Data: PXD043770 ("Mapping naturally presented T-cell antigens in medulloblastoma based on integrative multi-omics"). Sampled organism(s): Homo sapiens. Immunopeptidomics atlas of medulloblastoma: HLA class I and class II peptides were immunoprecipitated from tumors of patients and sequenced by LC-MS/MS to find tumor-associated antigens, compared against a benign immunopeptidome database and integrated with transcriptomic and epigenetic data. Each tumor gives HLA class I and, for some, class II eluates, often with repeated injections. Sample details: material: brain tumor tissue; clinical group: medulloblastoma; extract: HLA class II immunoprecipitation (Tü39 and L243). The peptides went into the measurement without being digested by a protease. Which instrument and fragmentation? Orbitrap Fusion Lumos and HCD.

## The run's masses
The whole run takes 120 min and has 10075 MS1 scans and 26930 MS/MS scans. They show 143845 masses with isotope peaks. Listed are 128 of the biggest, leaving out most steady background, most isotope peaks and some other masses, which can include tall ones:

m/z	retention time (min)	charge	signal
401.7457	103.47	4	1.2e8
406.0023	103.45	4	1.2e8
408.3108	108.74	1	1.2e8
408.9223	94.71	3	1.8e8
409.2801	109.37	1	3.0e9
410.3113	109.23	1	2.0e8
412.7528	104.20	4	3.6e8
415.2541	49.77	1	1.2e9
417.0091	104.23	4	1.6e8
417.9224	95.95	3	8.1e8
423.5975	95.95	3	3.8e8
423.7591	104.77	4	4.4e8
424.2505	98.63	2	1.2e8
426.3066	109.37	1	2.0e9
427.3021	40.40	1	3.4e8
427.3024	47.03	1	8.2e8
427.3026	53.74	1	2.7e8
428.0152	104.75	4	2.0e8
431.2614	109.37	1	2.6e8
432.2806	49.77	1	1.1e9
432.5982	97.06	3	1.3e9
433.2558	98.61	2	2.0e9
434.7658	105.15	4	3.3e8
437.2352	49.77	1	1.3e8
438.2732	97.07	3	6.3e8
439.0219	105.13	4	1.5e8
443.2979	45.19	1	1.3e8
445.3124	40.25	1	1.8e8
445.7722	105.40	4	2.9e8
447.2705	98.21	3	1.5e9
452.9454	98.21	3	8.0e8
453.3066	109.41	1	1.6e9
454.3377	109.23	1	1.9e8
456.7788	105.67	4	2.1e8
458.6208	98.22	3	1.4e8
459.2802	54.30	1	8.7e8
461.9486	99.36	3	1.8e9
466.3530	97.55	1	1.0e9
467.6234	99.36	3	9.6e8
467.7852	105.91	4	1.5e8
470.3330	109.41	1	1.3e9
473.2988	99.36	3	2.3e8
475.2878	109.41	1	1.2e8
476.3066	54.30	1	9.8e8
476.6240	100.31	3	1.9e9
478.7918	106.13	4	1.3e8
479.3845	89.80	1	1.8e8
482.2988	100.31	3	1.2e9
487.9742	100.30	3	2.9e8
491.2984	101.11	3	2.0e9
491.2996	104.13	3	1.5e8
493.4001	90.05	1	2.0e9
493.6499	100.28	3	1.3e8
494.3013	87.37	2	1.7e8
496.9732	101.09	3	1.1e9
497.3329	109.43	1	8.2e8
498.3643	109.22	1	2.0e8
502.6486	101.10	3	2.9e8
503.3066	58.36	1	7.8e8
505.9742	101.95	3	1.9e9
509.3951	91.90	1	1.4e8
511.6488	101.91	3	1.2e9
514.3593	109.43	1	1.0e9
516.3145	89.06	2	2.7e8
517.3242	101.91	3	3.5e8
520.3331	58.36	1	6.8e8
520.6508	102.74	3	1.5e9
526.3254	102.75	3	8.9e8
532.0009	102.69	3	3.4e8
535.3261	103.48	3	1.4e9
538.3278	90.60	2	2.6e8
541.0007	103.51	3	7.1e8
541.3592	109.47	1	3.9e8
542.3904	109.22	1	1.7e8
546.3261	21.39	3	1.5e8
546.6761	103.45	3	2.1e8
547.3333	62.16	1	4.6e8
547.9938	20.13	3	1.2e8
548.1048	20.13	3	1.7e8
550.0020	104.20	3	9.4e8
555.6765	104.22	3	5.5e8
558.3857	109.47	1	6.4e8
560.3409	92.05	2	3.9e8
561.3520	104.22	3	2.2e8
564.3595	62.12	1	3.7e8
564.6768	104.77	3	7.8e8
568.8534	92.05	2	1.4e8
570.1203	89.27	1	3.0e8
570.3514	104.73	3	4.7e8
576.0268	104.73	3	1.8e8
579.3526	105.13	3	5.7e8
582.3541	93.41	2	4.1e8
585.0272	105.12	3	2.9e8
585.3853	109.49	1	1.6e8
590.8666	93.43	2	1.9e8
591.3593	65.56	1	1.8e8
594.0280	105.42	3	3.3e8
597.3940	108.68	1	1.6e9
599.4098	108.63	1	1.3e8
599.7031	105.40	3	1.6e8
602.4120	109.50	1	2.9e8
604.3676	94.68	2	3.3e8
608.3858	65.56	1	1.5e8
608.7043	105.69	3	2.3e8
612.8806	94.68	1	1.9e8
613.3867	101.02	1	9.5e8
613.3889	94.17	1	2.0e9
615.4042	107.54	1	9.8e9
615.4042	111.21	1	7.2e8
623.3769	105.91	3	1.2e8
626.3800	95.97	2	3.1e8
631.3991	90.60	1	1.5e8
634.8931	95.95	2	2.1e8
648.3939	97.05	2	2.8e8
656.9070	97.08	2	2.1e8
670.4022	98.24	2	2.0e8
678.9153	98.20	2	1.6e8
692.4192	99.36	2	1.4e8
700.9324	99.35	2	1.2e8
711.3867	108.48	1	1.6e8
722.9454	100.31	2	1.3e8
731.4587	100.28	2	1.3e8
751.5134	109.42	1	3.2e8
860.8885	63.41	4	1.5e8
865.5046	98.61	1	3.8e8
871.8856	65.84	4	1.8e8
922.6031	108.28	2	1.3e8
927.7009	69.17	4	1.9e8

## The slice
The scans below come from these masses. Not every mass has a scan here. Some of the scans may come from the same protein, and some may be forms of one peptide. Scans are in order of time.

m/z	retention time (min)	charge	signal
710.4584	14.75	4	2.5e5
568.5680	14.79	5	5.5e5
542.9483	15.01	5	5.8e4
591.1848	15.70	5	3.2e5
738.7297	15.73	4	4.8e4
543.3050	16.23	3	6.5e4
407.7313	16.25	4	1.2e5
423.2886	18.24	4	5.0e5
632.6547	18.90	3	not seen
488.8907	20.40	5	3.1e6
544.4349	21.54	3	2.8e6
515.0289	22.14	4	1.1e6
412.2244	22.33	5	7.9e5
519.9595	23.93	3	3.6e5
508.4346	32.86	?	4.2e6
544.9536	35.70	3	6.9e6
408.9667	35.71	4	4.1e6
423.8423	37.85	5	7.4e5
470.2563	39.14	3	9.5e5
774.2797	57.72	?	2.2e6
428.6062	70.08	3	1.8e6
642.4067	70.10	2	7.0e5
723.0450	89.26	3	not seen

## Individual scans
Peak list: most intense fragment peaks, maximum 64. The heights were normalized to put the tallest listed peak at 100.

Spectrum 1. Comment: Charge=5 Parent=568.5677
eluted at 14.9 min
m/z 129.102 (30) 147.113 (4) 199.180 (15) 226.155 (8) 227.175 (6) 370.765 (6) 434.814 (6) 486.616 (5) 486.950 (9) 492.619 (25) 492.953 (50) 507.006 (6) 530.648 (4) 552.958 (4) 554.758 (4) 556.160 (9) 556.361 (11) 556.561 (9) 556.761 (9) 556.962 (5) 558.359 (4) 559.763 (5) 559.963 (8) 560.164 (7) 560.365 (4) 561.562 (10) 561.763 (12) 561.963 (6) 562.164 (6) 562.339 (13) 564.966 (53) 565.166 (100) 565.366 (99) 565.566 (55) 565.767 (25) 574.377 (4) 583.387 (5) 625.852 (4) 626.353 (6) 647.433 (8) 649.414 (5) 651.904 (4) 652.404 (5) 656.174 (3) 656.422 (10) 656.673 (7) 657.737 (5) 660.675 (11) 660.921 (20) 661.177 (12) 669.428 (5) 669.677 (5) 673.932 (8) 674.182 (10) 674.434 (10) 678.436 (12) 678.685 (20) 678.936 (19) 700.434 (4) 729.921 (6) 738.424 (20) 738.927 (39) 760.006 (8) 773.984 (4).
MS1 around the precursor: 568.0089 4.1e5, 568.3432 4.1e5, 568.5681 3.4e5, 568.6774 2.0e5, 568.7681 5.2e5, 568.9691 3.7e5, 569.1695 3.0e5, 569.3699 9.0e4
Assigned peaks: [(129.102, "y1-H2O"), (147.113, "y1"), (370.765, "b6++"), (434.814, "b7++"), (507.006, "y12+++"), (564.966, "precursor-H2O^5"), (565.166, "precursor-NH3^5"), (565.366, "precursor-NH3^5 iso1"), (565.566, "precursor-NH3^5 iso2"), (565.767, "precursor-NH3^5 iso3"), (574.377, "y14+++"), (583.387, "y9++"), (647.433, "y10++"), (651.904, "b11-H2O++"), (652.404, "b11-NH3++"), (657.737, "y16+++"), (700.434, "y17+++"), (760.006, "y12++")]
Interpretation: AKKRKKKSYTTPKKNKHKRKKVK [90%]

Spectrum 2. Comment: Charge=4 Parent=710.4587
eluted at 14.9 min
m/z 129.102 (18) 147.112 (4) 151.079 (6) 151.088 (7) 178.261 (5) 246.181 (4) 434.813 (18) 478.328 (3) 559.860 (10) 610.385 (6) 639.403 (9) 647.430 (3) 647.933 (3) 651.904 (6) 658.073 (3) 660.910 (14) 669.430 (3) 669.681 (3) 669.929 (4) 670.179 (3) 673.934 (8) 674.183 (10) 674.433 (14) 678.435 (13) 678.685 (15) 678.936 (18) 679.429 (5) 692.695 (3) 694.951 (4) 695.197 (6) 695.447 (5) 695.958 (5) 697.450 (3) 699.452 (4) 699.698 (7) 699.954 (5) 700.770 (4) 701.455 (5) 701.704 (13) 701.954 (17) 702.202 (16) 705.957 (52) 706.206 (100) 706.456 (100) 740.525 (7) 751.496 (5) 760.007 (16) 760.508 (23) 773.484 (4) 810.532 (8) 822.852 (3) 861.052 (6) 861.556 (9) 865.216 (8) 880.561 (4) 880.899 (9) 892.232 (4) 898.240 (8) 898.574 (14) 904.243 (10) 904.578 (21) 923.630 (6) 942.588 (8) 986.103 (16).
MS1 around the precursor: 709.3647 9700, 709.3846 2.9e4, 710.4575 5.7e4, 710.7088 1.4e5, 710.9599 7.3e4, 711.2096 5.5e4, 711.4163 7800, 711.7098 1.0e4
The same neutral mass as scan 1, in a different charge state and at about the same time. Recurring here: that scan's b7++, y1, y10++ and y12++.
Assigned peaks: [(129.102, "y1-H2O"), (147.112, "y1"), (246.181, "y2"), (434.813, "b7++"), (478.328, "b8++"), (559.860, "b9++"), (610.385, "b10++"), (639.403, "b16+++"), (647.430, "y10++"), (647.933, "y10++ iso1"), (651.904, "b11-H2O++"), (660.910, "b11++"), (692.695, "y22++++"), (705.957, "precursor-H2O++++"), (706.206, "precursor-NH3++++"), (706.456, "precursor-NH3++++ iso1"), (740.525, "b6"), (751.496, "y12-NH3++"), (760.007, "y12++"), (760.508, "y12++ iso1"), (773.484, "b13++"), (810.532, "y13++"), (861.052, "y14++"), (861.556, "y14++ iso1"), (865.216, "b21+++"), (880.561, "y21+++"), (880.899, "y21+++ iso1"), (898.240, "b22+++"), (898.574, "b22+++ iso1"), (923.630, "y7"), (942.588, "y15++"), (986.103, "y16++")]
Interpretation: AKKRKKKSYTTPKKNKHKRKKVK [99%]

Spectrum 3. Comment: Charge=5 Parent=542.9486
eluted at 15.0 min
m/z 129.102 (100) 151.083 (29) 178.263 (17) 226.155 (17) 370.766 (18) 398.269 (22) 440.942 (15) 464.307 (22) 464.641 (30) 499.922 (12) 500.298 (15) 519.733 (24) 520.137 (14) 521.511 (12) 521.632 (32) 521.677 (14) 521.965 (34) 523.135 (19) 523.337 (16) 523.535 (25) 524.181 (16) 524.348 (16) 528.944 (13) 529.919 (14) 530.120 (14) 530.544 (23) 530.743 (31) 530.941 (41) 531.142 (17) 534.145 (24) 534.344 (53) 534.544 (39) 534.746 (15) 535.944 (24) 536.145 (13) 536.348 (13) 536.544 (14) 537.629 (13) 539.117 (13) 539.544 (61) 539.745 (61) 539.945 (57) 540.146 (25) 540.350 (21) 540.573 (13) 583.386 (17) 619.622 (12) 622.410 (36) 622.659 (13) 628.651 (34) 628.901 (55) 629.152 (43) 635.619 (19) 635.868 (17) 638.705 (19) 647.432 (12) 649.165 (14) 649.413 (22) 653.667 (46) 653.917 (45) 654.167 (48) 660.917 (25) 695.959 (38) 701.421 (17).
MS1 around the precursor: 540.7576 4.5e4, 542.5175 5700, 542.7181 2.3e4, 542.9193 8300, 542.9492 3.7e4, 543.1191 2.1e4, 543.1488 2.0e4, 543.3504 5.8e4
Relative to scan 1, this peptide measures about 128.10 Da lighter. The peaks in common include that scan's b6++. Shifted by that mass, divided by the ion's charge: scan 1's y10++ to 583.386 (y9++ here), y12++ to 695.959 (y11++ here), y12+++ to 464.307 (y11+++ here).
Assigned peaks: [(370.766, "b6++"), (398.269, "y6++"), (440.942, "b11+++"), (464.307, "y11+++"), (464.641, "y11+++ iso1"), (539.544, "precursor-NH3^5"), (539.745, "precursor-NH3^5 iso1"), (539.945, "precursor-NH3^5 iso2"), (540.146, "precursor-NH3^5 iso3"), (583.386, "y9++"), (647.432, "y10++"), (695.959, "y11++")]
Interpretation: AKKRKKKSYTTPKKNKHKRKKV [60%]

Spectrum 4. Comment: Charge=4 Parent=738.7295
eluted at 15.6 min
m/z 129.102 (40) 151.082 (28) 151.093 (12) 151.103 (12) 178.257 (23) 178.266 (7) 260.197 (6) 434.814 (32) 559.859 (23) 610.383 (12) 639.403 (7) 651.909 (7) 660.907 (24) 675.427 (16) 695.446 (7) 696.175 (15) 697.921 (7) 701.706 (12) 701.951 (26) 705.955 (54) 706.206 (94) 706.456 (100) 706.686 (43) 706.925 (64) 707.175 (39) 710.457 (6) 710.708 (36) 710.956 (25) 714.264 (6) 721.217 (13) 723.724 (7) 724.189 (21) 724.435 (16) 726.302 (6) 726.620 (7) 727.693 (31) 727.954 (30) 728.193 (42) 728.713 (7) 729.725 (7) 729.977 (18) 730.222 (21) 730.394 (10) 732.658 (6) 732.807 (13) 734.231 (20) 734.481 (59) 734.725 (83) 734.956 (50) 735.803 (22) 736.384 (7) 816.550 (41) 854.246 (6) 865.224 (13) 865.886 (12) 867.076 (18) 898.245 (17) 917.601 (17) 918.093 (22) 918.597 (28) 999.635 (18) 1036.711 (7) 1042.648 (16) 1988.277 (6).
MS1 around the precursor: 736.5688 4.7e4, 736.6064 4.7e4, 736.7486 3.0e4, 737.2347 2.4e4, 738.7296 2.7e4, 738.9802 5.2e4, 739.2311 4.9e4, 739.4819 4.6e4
Compared with scan 2, the neutral mass is about 113.08 Da heavier. Recurring here: that scan's b7++, b9++, b10++, b11++, b16+++, b21+++ and b22+++. Shifted by that mass, divided by the ion's charge: scan 2's y1 to 260.197 (y2 here), y7 to 1036.711 (y8 here), y12++ to 816.550 (y13++ here), y13++ to 867.076 (y14++ here), y14++ to 917.601 (y15++ here).
Assigned peaks: [(260.197, "y2"), (434.814, "b7++"), (559.859, "b9++"), (610.383, "b10++"), (639.403, "b16+++"), (651.909, "b11-H2O++"), (660.907, "b11++"), (695.446, "y17+++"), (734.231, "precursor-H2O++++"), (734.481, "precursor-NH3++++"), (734.725, "precursor-NH3++++ iso1"), (816.550, "y13++"), (865.224, "b21+++"), (867.076, "y14++"), (898.245, "b22+++"), (917.601, "y15++"), (1036.711, "y8"), (1042.648, "y17++")]
Interpretation: AKKRKKKSYTTPKKNKHKRKKVKL [90%]

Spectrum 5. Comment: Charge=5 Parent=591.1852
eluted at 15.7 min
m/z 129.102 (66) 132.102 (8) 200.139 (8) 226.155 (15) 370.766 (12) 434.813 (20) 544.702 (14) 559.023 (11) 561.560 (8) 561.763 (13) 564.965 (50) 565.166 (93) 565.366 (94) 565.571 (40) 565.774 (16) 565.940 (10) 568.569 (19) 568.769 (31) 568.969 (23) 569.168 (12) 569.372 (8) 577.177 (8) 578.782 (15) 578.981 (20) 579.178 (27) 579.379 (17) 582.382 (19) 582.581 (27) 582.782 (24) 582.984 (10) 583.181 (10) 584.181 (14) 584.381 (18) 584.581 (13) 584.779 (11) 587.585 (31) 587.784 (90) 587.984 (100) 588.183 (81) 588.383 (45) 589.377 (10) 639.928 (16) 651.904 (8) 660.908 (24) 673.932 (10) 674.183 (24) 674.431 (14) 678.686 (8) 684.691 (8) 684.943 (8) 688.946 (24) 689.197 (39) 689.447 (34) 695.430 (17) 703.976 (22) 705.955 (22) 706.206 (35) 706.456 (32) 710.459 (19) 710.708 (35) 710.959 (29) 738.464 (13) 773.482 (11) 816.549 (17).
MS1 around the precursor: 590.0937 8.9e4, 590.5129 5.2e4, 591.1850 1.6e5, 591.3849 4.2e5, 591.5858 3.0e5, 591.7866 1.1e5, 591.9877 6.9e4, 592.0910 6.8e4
Same neutral mass as scan 4, in a different charge state and at about the same time. Shared peaks include that scan's b7++, b11++, y13++ and y17+++.
Assigned peaks: [(132.102, "y1"), (200.139, "b2"), (370.766, "b6++"), (434.813, "b7++"), (544.702, "y13+++"), (587.585, "precursor-H2O^5"), (587.784, "precursor-NH3^5"), (587.984, "precursor-NH3^5 iso1"), (588.183, "precursor-NH3^5 iso2"), (588.383, "precursor-NH3^5 iso3"), (639.928, "y10++"), (651.904, "b11-H2O++"), (660.908, "b11++"), (695.430, "y17+++"), (703.976, "y11++"), (773.482, "b13++"), (816.549, "y13++")]
Interpretation: AKKRKKKSYTTPKKNKHKRKKVKL [90%]

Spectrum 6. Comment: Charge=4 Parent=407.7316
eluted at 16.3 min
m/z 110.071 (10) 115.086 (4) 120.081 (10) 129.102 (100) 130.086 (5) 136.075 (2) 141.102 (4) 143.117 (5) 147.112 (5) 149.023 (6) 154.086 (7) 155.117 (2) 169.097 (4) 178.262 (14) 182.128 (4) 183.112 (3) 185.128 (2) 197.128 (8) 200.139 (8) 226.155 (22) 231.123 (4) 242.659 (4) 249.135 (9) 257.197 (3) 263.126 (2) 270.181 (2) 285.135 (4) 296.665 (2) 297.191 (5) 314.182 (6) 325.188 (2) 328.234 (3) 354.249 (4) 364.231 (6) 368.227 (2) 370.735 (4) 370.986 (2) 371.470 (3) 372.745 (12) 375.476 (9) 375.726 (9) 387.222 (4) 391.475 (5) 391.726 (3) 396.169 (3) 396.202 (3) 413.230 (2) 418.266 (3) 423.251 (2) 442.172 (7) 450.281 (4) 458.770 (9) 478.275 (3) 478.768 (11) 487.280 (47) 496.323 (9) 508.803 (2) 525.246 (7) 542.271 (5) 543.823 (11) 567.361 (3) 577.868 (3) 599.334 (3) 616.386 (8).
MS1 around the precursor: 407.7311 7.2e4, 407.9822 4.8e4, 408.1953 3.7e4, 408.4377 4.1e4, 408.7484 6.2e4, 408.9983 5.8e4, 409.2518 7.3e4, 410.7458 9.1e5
Assigned peaks: [(110.071, "Imm-H"), (120.081, "Imm-F"), (249.135, "b2-NH3"), (263.126, "b4-NH3++"), (314.182, "y3-H2O"), (325.188, "y9+++"), (364.231, "y6-NH3++"), (372.745, "y6++"), (396.202, "b3-NH3"), (413.230, "b3"), (458.770, "y8++"), (478.275, "y9-H2O++"), (478.768, "y9-NH3++"), (487.280, "y9++"), (525.246, "b4-NH3"), (542.271, "b4"), (543.823, "y10++"), (599.334, "y11-H2O++"), (616.386, "y5")]
Interpretation: KHFELGGDKKRKGQ [90%]

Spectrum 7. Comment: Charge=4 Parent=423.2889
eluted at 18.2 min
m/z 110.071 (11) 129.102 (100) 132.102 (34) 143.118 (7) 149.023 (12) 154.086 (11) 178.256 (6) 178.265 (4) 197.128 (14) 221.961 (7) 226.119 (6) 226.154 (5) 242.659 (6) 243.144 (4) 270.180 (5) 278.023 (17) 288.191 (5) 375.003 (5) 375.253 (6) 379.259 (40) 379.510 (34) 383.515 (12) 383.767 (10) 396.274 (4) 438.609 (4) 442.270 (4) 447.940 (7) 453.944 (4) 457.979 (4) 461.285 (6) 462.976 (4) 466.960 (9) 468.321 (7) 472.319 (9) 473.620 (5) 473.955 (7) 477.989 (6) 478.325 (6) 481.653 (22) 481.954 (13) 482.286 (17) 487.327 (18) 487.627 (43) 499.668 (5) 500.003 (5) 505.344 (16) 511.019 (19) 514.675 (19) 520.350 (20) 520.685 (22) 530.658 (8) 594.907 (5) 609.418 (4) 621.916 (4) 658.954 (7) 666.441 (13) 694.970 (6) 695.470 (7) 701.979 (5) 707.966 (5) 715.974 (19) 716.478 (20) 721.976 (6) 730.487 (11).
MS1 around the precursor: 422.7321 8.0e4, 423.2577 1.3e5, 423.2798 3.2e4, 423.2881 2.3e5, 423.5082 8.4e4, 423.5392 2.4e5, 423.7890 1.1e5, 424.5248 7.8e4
Assigned peaks: [(110.071, "Imm-H"), (132.102, "y1"), (226.119, "b2-NH3"), (243.144, "b2"), (487.327, "b12+++"), (520.350, "b13+++"), (520.685, "b13+++ iso1"), (694.970, "b11++"), (695.470, "b11++ iso1"), (721.976, "b12-NH3++"), (730.487, "b12++")]
Interpretation: KNKHKRKKVKLAVL [90%]

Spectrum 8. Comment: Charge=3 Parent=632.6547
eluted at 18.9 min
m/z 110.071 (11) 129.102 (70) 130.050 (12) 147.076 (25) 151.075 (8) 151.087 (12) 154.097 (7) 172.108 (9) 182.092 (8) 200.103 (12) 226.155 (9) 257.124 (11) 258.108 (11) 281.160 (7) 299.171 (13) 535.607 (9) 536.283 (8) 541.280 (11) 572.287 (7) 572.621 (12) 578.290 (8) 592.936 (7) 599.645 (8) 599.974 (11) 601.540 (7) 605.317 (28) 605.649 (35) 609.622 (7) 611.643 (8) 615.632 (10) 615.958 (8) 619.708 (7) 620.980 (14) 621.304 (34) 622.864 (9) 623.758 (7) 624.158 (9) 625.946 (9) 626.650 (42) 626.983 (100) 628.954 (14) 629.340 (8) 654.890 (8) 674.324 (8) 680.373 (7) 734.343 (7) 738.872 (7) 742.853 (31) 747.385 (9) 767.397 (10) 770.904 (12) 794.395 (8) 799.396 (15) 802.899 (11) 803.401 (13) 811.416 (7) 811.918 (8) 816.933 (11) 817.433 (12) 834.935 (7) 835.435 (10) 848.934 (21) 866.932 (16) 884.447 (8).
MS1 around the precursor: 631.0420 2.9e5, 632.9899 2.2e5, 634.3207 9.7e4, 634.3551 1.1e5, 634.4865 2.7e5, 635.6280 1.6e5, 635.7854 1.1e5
Assigned peaks: [(110.071, "Imm-H"), (130.050, "y1-NH3"), (147.076, "y1"), (172.108, "a2"), (182.092, "b2-H2O"), (200.103, "b2"), (257.124, "y2-H2O"), (258.108, "y2-NH3"), (281.160, "b3-H2O"), (299.171, "b3"), (536.283, "y8++"), (626.650, "precursor-H2O+++"), (626.983, "precursor-NH3+++"), (674.324, "y10++"), (734.343, "y11-NH3++"), (738.872, "b12-NH3++"), (742.853, "y11++"), (747.385, "b12++"), (767.397, "y12-CH4SO++"), (799.396, "y12++"), (802.899, "b13-NH3++"), (803.401, "b13-NH3++ iso1"), (811.416, "b13++"), (811.918, "b13++ iso1"), (816.933, "y13-CH4SO++"), (817.433, "y13-CH4SO++ iso1"), (848.934, "y13++"), (866.932, "b14-NH3++"), (884.447, "y14++")]
Interpretation: QAVLHM(+15.99)EQRKQQQQQ [99%]

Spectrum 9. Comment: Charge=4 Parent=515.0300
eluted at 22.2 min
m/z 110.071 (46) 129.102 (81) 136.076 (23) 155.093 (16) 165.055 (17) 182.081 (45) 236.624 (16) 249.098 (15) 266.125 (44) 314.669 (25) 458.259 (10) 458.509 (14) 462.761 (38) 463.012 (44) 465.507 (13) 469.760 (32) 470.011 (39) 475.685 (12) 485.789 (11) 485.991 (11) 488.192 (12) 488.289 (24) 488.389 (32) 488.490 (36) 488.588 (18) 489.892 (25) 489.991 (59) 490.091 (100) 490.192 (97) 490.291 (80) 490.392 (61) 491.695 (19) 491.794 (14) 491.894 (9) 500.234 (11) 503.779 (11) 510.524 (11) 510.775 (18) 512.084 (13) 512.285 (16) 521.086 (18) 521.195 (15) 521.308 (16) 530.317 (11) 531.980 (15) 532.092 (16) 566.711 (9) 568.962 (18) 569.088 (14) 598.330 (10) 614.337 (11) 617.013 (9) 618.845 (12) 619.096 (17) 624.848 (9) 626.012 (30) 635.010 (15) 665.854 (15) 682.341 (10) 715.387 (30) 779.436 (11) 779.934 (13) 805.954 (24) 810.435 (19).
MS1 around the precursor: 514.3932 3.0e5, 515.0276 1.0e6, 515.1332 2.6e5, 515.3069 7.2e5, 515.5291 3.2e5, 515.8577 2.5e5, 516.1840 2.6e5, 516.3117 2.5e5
Assigned peaks: [(110.071, "Imm-H"), (136.076, "Imm-Y"), (182.081, "y1"), (249.098, "b2-NH3"), (266.125, "b2"), (314.669, "b5++"), (500.234, "b4"), (510.524, "precursor-H2O++++"), (510.775, "precursor-NH3++++"), (626.012, "b16+++"), (665.854, "y11++"), (682.341, "y6"), (715.387, "y12++"), (779.436, "y13++"), (779.934, "y13++ iso1"), (810.435, "y7")]
Interpretation: HQPHKVTQYKKGKDSLY [99%]

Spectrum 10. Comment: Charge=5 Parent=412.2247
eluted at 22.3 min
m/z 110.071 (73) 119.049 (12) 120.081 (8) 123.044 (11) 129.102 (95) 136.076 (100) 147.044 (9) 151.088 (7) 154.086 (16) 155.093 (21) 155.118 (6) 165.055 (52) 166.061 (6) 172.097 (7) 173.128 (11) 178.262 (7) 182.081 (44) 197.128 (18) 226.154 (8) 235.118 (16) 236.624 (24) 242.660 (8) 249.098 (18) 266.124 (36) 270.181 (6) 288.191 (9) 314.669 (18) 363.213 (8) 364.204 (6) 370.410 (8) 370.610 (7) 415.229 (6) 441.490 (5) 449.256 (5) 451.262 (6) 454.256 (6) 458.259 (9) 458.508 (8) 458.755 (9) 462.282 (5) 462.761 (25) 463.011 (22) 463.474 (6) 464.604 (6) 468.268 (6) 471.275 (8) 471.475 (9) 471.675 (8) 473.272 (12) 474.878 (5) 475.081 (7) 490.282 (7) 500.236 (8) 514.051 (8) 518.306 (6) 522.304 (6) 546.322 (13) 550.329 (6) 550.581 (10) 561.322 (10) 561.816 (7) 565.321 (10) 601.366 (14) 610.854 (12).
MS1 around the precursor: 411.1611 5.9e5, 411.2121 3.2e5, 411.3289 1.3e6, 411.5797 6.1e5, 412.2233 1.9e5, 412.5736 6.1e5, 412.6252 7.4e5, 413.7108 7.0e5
The same neutral mass as scan 9, in a different charge state and at about the same time. Recurring here: that scan's b2, b4, b5++ and y1.
Assigned peaks: [(110.071, "Imm-H"), (136.076, "Imm-Y"), (182.081, "y1"), (249.098, "b2-NH3"), (266.124, "b2"), (314.669, "b5++"), (363.213, "internal PHK"), (364.204, "b6++"), (462.282, "internal PHKV"), (500.236, "b4")]
Interpretation: HQPHKVTQYKKGKDSLY [90%]

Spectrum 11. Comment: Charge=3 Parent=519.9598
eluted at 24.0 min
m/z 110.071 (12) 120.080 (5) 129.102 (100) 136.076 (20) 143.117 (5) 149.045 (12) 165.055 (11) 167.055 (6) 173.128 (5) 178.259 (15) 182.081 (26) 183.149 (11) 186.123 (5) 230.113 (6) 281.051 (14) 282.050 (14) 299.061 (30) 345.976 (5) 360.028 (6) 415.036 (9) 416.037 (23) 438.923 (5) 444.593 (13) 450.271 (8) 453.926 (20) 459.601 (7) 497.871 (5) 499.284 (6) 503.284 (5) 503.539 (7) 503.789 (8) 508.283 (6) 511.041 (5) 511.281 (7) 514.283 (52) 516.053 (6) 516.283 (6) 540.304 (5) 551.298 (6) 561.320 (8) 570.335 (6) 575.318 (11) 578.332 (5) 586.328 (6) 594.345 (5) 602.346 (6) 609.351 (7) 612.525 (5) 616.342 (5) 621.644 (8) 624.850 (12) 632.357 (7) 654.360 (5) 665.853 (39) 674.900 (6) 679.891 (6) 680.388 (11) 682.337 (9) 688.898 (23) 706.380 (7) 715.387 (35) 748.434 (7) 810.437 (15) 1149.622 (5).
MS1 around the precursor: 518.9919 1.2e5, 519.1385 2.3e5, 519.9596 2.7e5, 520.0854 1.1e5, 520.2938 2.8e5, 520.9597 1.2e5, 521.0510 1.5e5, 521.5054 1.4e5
Against scan 9, the neutral mass is about 499.23 Da lighter. Recurring here: that scan's y1, y6, y7, y11++ and y12++.
Assigned peaks: [(136.076, "Imm-Y"), (182.081, "y1"), (514.283, "precursor-NH3+++"), (551.298, "y9++"), (632.357, "b11++"), (665.853, "y11++"), (679.891, "b12-H2O++"), (680.388, "b12-NH3++"), (682.337, "y6"), (688.898, "b12++"), (706.380, "y12-H2O++"), (715.387, "y12++"), (748.434, "b6"), (810.437, "y7")]
Interpretation: KVTQYKKGKDSLY [99%]

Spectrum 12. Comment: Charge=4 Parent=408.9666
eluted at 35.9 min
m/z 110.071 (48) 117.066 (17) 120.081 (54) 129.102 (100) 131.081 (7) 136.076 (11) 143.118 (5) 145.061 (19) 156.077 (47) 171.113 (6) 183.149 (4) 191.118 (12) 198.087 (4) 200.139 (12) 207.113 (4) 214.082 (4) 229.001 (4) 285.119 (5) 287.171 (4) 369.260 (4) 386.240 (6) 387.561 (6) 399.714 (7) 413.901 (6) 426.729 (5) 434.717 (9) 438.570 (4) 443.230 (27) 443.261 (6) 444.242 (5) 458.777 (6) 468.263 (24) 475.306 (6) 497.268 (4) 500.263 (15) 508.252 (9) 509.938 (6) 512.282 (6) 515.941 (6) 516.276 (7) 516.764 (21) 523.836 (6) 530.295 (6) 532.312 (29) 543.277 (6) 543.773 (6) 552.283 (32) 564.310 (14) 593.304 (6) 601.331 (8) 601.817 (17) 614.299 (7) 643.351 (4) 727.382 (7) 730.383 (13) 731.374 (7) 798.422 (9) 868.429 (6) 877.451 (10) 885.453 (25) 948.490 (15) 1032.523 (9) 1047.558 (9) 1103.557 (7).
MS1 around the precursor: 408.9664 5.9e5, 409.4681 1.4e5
Assigned peaks: [(110.071, "Imm-H"), (117.066, "a2"), (120.081, "Imm-F"), (143.118, "internal VA-CO"), (145.061, "b2"), (156.077, "y1"), (171.113, "internal VA"), (200.139, "internal AK"), (207.113, "b5-H2O++"), (214.082, "b3-H2O"), (285.119, "b4-H2O"), (287.171, "internal SAK"), (386.240, "internal SAKV"), (399.714, "y7++"), (434.717, "y8-NH3++"), (443.230, "y8++"), (444.242, "y12+++"), (508.252, "y9-NH3++"), (512.282, "b6-H2O"), (515.941, "y15+++"), (516.276, "y15+++ iso1"), (516.764, "y9++"), (530.295, "b6"), (543.277, "y10-H2O++"), (543.773, "y10-NH3++"), (552.283, "y10++"), (593.304, "y11-NH3++"), (601.331, "b7"), (601.817, "y11++"), (614.299, "y5"), (727.382, "y6"), (730.383, "b8-H2O"), (731.374, "b8-NH3"), (798.422, "y7"), (868.429, "y8-NH3"), (885.453, "y8"), (1032.523, "y9"), (1103.557, "y10")]
Interpretation: SGSAKVAFSAIRSTNH [99%]

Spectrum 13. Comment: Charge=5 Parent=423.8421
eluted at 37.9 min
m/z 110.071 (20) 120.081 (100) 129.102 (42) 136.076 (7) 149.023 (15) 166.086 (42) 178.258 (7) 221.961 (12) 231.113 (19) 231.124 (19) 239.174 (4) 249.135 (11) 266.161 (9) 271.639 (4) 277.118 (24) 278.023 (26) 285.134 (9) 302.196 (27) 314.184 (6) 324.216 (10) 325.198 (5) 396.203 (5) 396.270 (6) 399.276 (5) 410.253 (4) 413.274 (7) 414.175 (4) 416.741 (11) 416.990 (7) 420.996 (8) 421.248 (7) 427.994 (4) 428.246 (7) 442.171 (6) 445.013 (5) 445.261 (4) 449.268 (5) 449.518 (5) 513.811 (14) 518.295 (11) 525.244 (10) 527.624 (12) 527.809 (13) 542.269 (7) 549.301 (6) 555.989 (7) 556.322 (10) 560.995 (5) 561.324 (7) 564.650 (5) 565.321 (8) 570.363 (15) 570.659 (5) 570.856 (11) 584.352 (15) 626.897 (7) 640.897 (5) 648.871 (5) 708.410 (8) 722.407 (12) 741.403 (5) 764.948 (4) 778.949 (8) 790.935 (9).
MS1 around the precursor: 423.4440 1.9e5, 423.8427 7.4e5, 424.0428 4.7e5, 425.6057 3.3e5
Assigned peaks: [(110.071, "Imm-H"), (120.081, "Imm-F"), (166.086, "y1"), (249.135, "b2-NH3"), (266.161, "b2"), (271.639, "b4++"), (277.118, "y2-NH3"), (314.184, "internal KGQ"), (396.203, "b3-NH3"), (414.175, "internal HFE"), (525.244, "b4-NH3"), (542.269, "b4"), (722.407, "y13-NH3++"), (778.949, "y14-NH3++")]
Interpretation: KHFELGGDKKRKGQVIQF [60%]

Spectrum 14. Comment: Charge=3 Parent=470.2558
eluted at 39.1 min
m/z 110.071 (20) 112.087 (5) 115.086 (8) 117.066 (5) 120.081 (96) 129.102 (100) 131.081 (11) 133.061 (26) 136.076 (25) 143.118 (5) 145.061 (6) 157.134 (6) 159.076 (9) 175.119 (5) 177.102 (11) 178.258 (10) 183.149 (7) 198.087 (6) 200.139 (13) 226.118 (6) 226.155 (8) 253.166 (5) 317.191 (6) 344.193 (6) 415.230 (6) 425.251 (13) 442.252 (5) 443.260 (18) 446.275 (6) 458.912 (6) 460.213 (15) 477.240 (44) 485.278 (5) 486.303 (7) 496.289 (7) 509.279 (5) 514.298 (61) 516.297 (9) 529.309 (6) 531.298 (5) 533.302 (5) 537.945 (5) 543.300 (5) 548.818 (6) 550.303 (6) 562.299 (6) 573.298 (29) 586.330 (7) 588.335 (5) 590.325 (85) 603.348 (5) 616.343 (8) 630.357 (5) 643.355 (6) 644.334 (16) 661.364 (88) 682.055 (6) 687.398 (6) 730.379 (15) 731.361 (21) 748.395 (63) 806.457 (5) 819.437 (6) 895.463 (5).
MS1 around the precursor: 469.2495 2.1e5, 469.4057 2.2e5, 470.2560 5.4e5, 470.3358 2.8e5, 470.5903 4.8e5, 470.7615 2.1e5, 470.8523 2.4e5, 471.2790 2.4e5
Assigned peaks: [(112.087, "Imm-R-NH3"), (117.066, "a2"), (120.081, "Imm-F"), (131.081, "internal SA-CO"), (133.061, "y1"), (145.061, "b2"), (159.076, "internal SA"), (198.087, "b3-H2O"), (200.139, "internal AK"), (344.193, "b4"), (425.251, "b5-H2O"), (443.260, "b5"), (446.275, "internal KVAF"), (460.213, "y4-NH3"), (477.240, "y4"), (486.303, "a6"), (496.289, "b6-H2O"), (514.298, "b6"), (573.298, "y5-NH3"), (588.335, "b12++"), (590.325, "y5"), (643.355, "b7-H2O"), (644.334, "b7-NH3"), (661.364, "b7"), (748.395, "b8"), (819.437, "b9"), (895.463, "y8")]
Interpretation: GSAKVAFSAIRSTN [99%]

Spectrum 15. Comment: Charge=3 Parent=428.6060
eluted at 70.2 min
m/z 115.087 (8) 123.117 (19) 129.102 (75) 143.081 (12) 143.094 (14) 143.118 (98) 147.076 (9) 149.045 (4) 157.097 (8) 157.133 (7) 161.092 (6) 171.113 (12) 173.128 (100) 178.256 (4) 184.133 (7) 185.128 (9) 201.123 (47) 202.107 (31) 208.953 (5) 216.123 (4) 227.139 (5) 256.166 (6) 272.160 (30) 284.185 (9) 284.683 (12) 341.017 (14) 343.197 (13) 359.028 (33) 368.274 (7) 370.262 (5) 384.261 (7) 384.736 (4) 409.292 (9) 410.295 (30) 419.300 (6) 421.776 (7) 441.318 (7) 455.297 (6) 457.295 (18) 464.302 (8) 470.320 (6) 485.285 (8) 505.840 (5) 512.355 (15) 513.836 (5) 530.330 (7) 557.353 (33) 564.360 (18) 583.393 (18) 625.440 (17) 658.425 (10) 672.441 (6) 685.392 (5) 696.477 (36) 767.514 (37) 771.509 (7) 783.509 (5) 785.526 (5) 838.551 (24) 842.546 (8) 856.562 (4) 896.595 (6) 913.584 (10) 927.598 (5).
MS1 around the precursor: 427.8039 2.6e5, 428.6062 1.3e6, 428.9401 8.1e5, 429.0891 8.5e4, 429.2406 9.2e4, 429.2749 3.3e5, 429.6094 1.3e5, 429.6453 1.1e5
Assigned peaks: [(143.118, "a2"), (147.076, "y2"), (171.113, "b2"), (256.166, "internal LAA"), (272.160, "internal SLA"), (343.197, "internal SLAA"), (384.261, "internal AALK"), (421.776, "y9++"), (441.318, "internal ALKK"), (457.295, "y10++"), (513.836, "y11++"), (530.330, "y6"), (557.353, "y12++"), (658.425, "y7"), (771.509, "y8"), (842.546, "y9"), (913.584, "y10")]
Interpretation: GLSLAALKKALAAG [99%]

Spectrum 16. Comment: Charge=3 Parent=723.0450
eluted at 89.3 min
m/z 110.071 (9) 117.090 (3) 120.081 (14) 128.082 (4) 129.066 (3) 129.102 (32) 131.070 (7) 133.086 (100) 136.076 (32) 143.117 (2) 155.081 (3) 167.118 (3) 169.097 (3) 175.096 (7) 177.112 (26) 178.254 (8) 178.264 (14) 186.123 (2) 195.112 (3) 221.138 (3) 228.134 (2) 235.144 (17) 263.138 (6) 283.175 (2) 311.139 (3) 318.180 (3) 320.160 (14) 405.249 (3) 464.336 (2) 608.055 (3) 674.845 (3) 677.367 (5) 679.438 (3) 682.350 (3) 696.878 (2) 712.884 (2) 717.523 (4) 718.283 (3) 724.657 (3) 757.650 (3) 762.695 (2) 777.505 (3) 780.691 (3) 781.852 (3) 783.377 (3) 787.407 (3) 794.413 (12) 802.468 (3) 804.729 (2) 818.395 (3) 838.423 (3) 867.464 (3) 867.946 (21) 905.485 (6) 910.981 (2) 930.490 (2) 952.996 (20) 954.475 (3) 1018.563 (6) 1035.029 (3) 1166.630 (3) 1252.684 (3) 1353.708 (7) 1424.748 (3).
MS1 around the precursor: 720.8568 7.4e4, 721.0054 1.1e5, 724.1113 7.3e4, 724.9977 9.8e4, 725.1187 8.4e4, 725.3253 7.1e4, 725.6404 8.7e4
Assigned peaks: [(120.081, "Imm-F"), (129.102, "y1-H2O"), (136.076, "Imm-Y"), (235.144, "a2"), (263.138, "b2"), (318.180, "internal GIF"), (320.160, "b3"), (677.367, "y5"), (712.884, "y12++"), (794.413, "y13++"), (867.946, "y14++"), (905.485, "y7"), (952.996, "y16++"), (1018.563, "y8"), (1252.684, "y10"), (1353.708, "y11"), (1424.748, "y12")]
Interpretation: VYGIFYATSFLDLYRNPK [99%]

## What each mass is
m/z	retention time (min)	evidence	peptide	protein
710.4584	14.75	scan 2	AKKRKKKSYTTPKKNKHKRKKVK	RPS27A
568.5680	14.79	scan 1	AKKRKKKSYTTPKKNKHKRKKVK	RPS27A
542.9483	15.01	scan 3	AKKRKKKSYTTPKKNKHKRKKV (uncertain)	RPS27A, if the peptide is right
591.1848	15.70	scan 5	AKKRKKKSYTTPKKNKHKRKKVKL	RPS27A
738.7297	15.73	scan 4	AKKRKKKSYTTPKKNKHKRKKVKL	RPS27A
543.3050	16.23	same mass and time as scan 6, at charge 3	KHFELGGDKKRKGQ	RPL36A (or a close relative)
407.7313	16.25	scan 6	KHFELGGDKKRKGQ	RPL36A (or a close relative)
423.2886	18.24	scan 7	KNKHKRKKVKLAVL	RPS27A
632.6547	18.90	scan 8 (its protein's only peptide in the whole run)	QAVLHM(+15.99)EQRKQQQQQ	NUCB1 (rests on one peptide)
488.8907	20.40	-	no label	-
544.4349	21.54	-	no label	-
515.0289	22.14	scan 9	HQPHKVTQYKKGKDSLY	RPL36A (or a close relative)
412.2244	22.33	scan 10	HQPHKVTQYKKGKDSLY	RPL36A (or a close relative)
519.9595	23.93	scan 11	KVTQYKKGKDSLY	RPL36A (or a close relative)
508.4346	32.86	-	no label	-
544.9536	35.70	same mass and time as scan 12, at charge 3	SGSAKVAFSAIRSTNH	CBLN1
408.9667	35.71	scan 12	SGSAKVAFSAIRSTNH	CBLN1
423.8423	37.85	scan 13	KHFELGGDKKRKGQVIQF (uncertain)	RPL36A (or a close relative), if the peptide is right
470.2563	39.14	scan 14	GSAKVAFSAIRSTN	CBLN1
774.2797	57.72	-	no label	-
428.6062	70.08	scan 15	GLSLAALKKALAAG	H1-5
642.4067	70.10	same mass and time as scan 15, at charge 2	GLSLAALKKALAAG	H1-5
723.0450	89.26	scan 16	VYGIFYATSFLDLYRNPK	SORL1

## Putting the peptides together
- Scans 1, 2, 4, 5 and 7: 3 peptides of Ubiquitin-ribosomal protein eS31 fusion protein (RPS27A, P62979). These scans cover residues 77-103 of its 156 residues. Scan 3 may belong here too.
- Scans 6, 9, 10 and 11: 3 peptides of Large ribosomal subunit protein eL42 (RPL36A, P83881). These scans cover residues 18-34 and 89-102 of its 106 residues. Each could also come from a close relative. Scan 13 may belong here too.
- Scans 12 and 14: 2 peptides of Cerebellin-1 (CBLN1, P23435). These scans cover residues 57-72 of its 193 residues.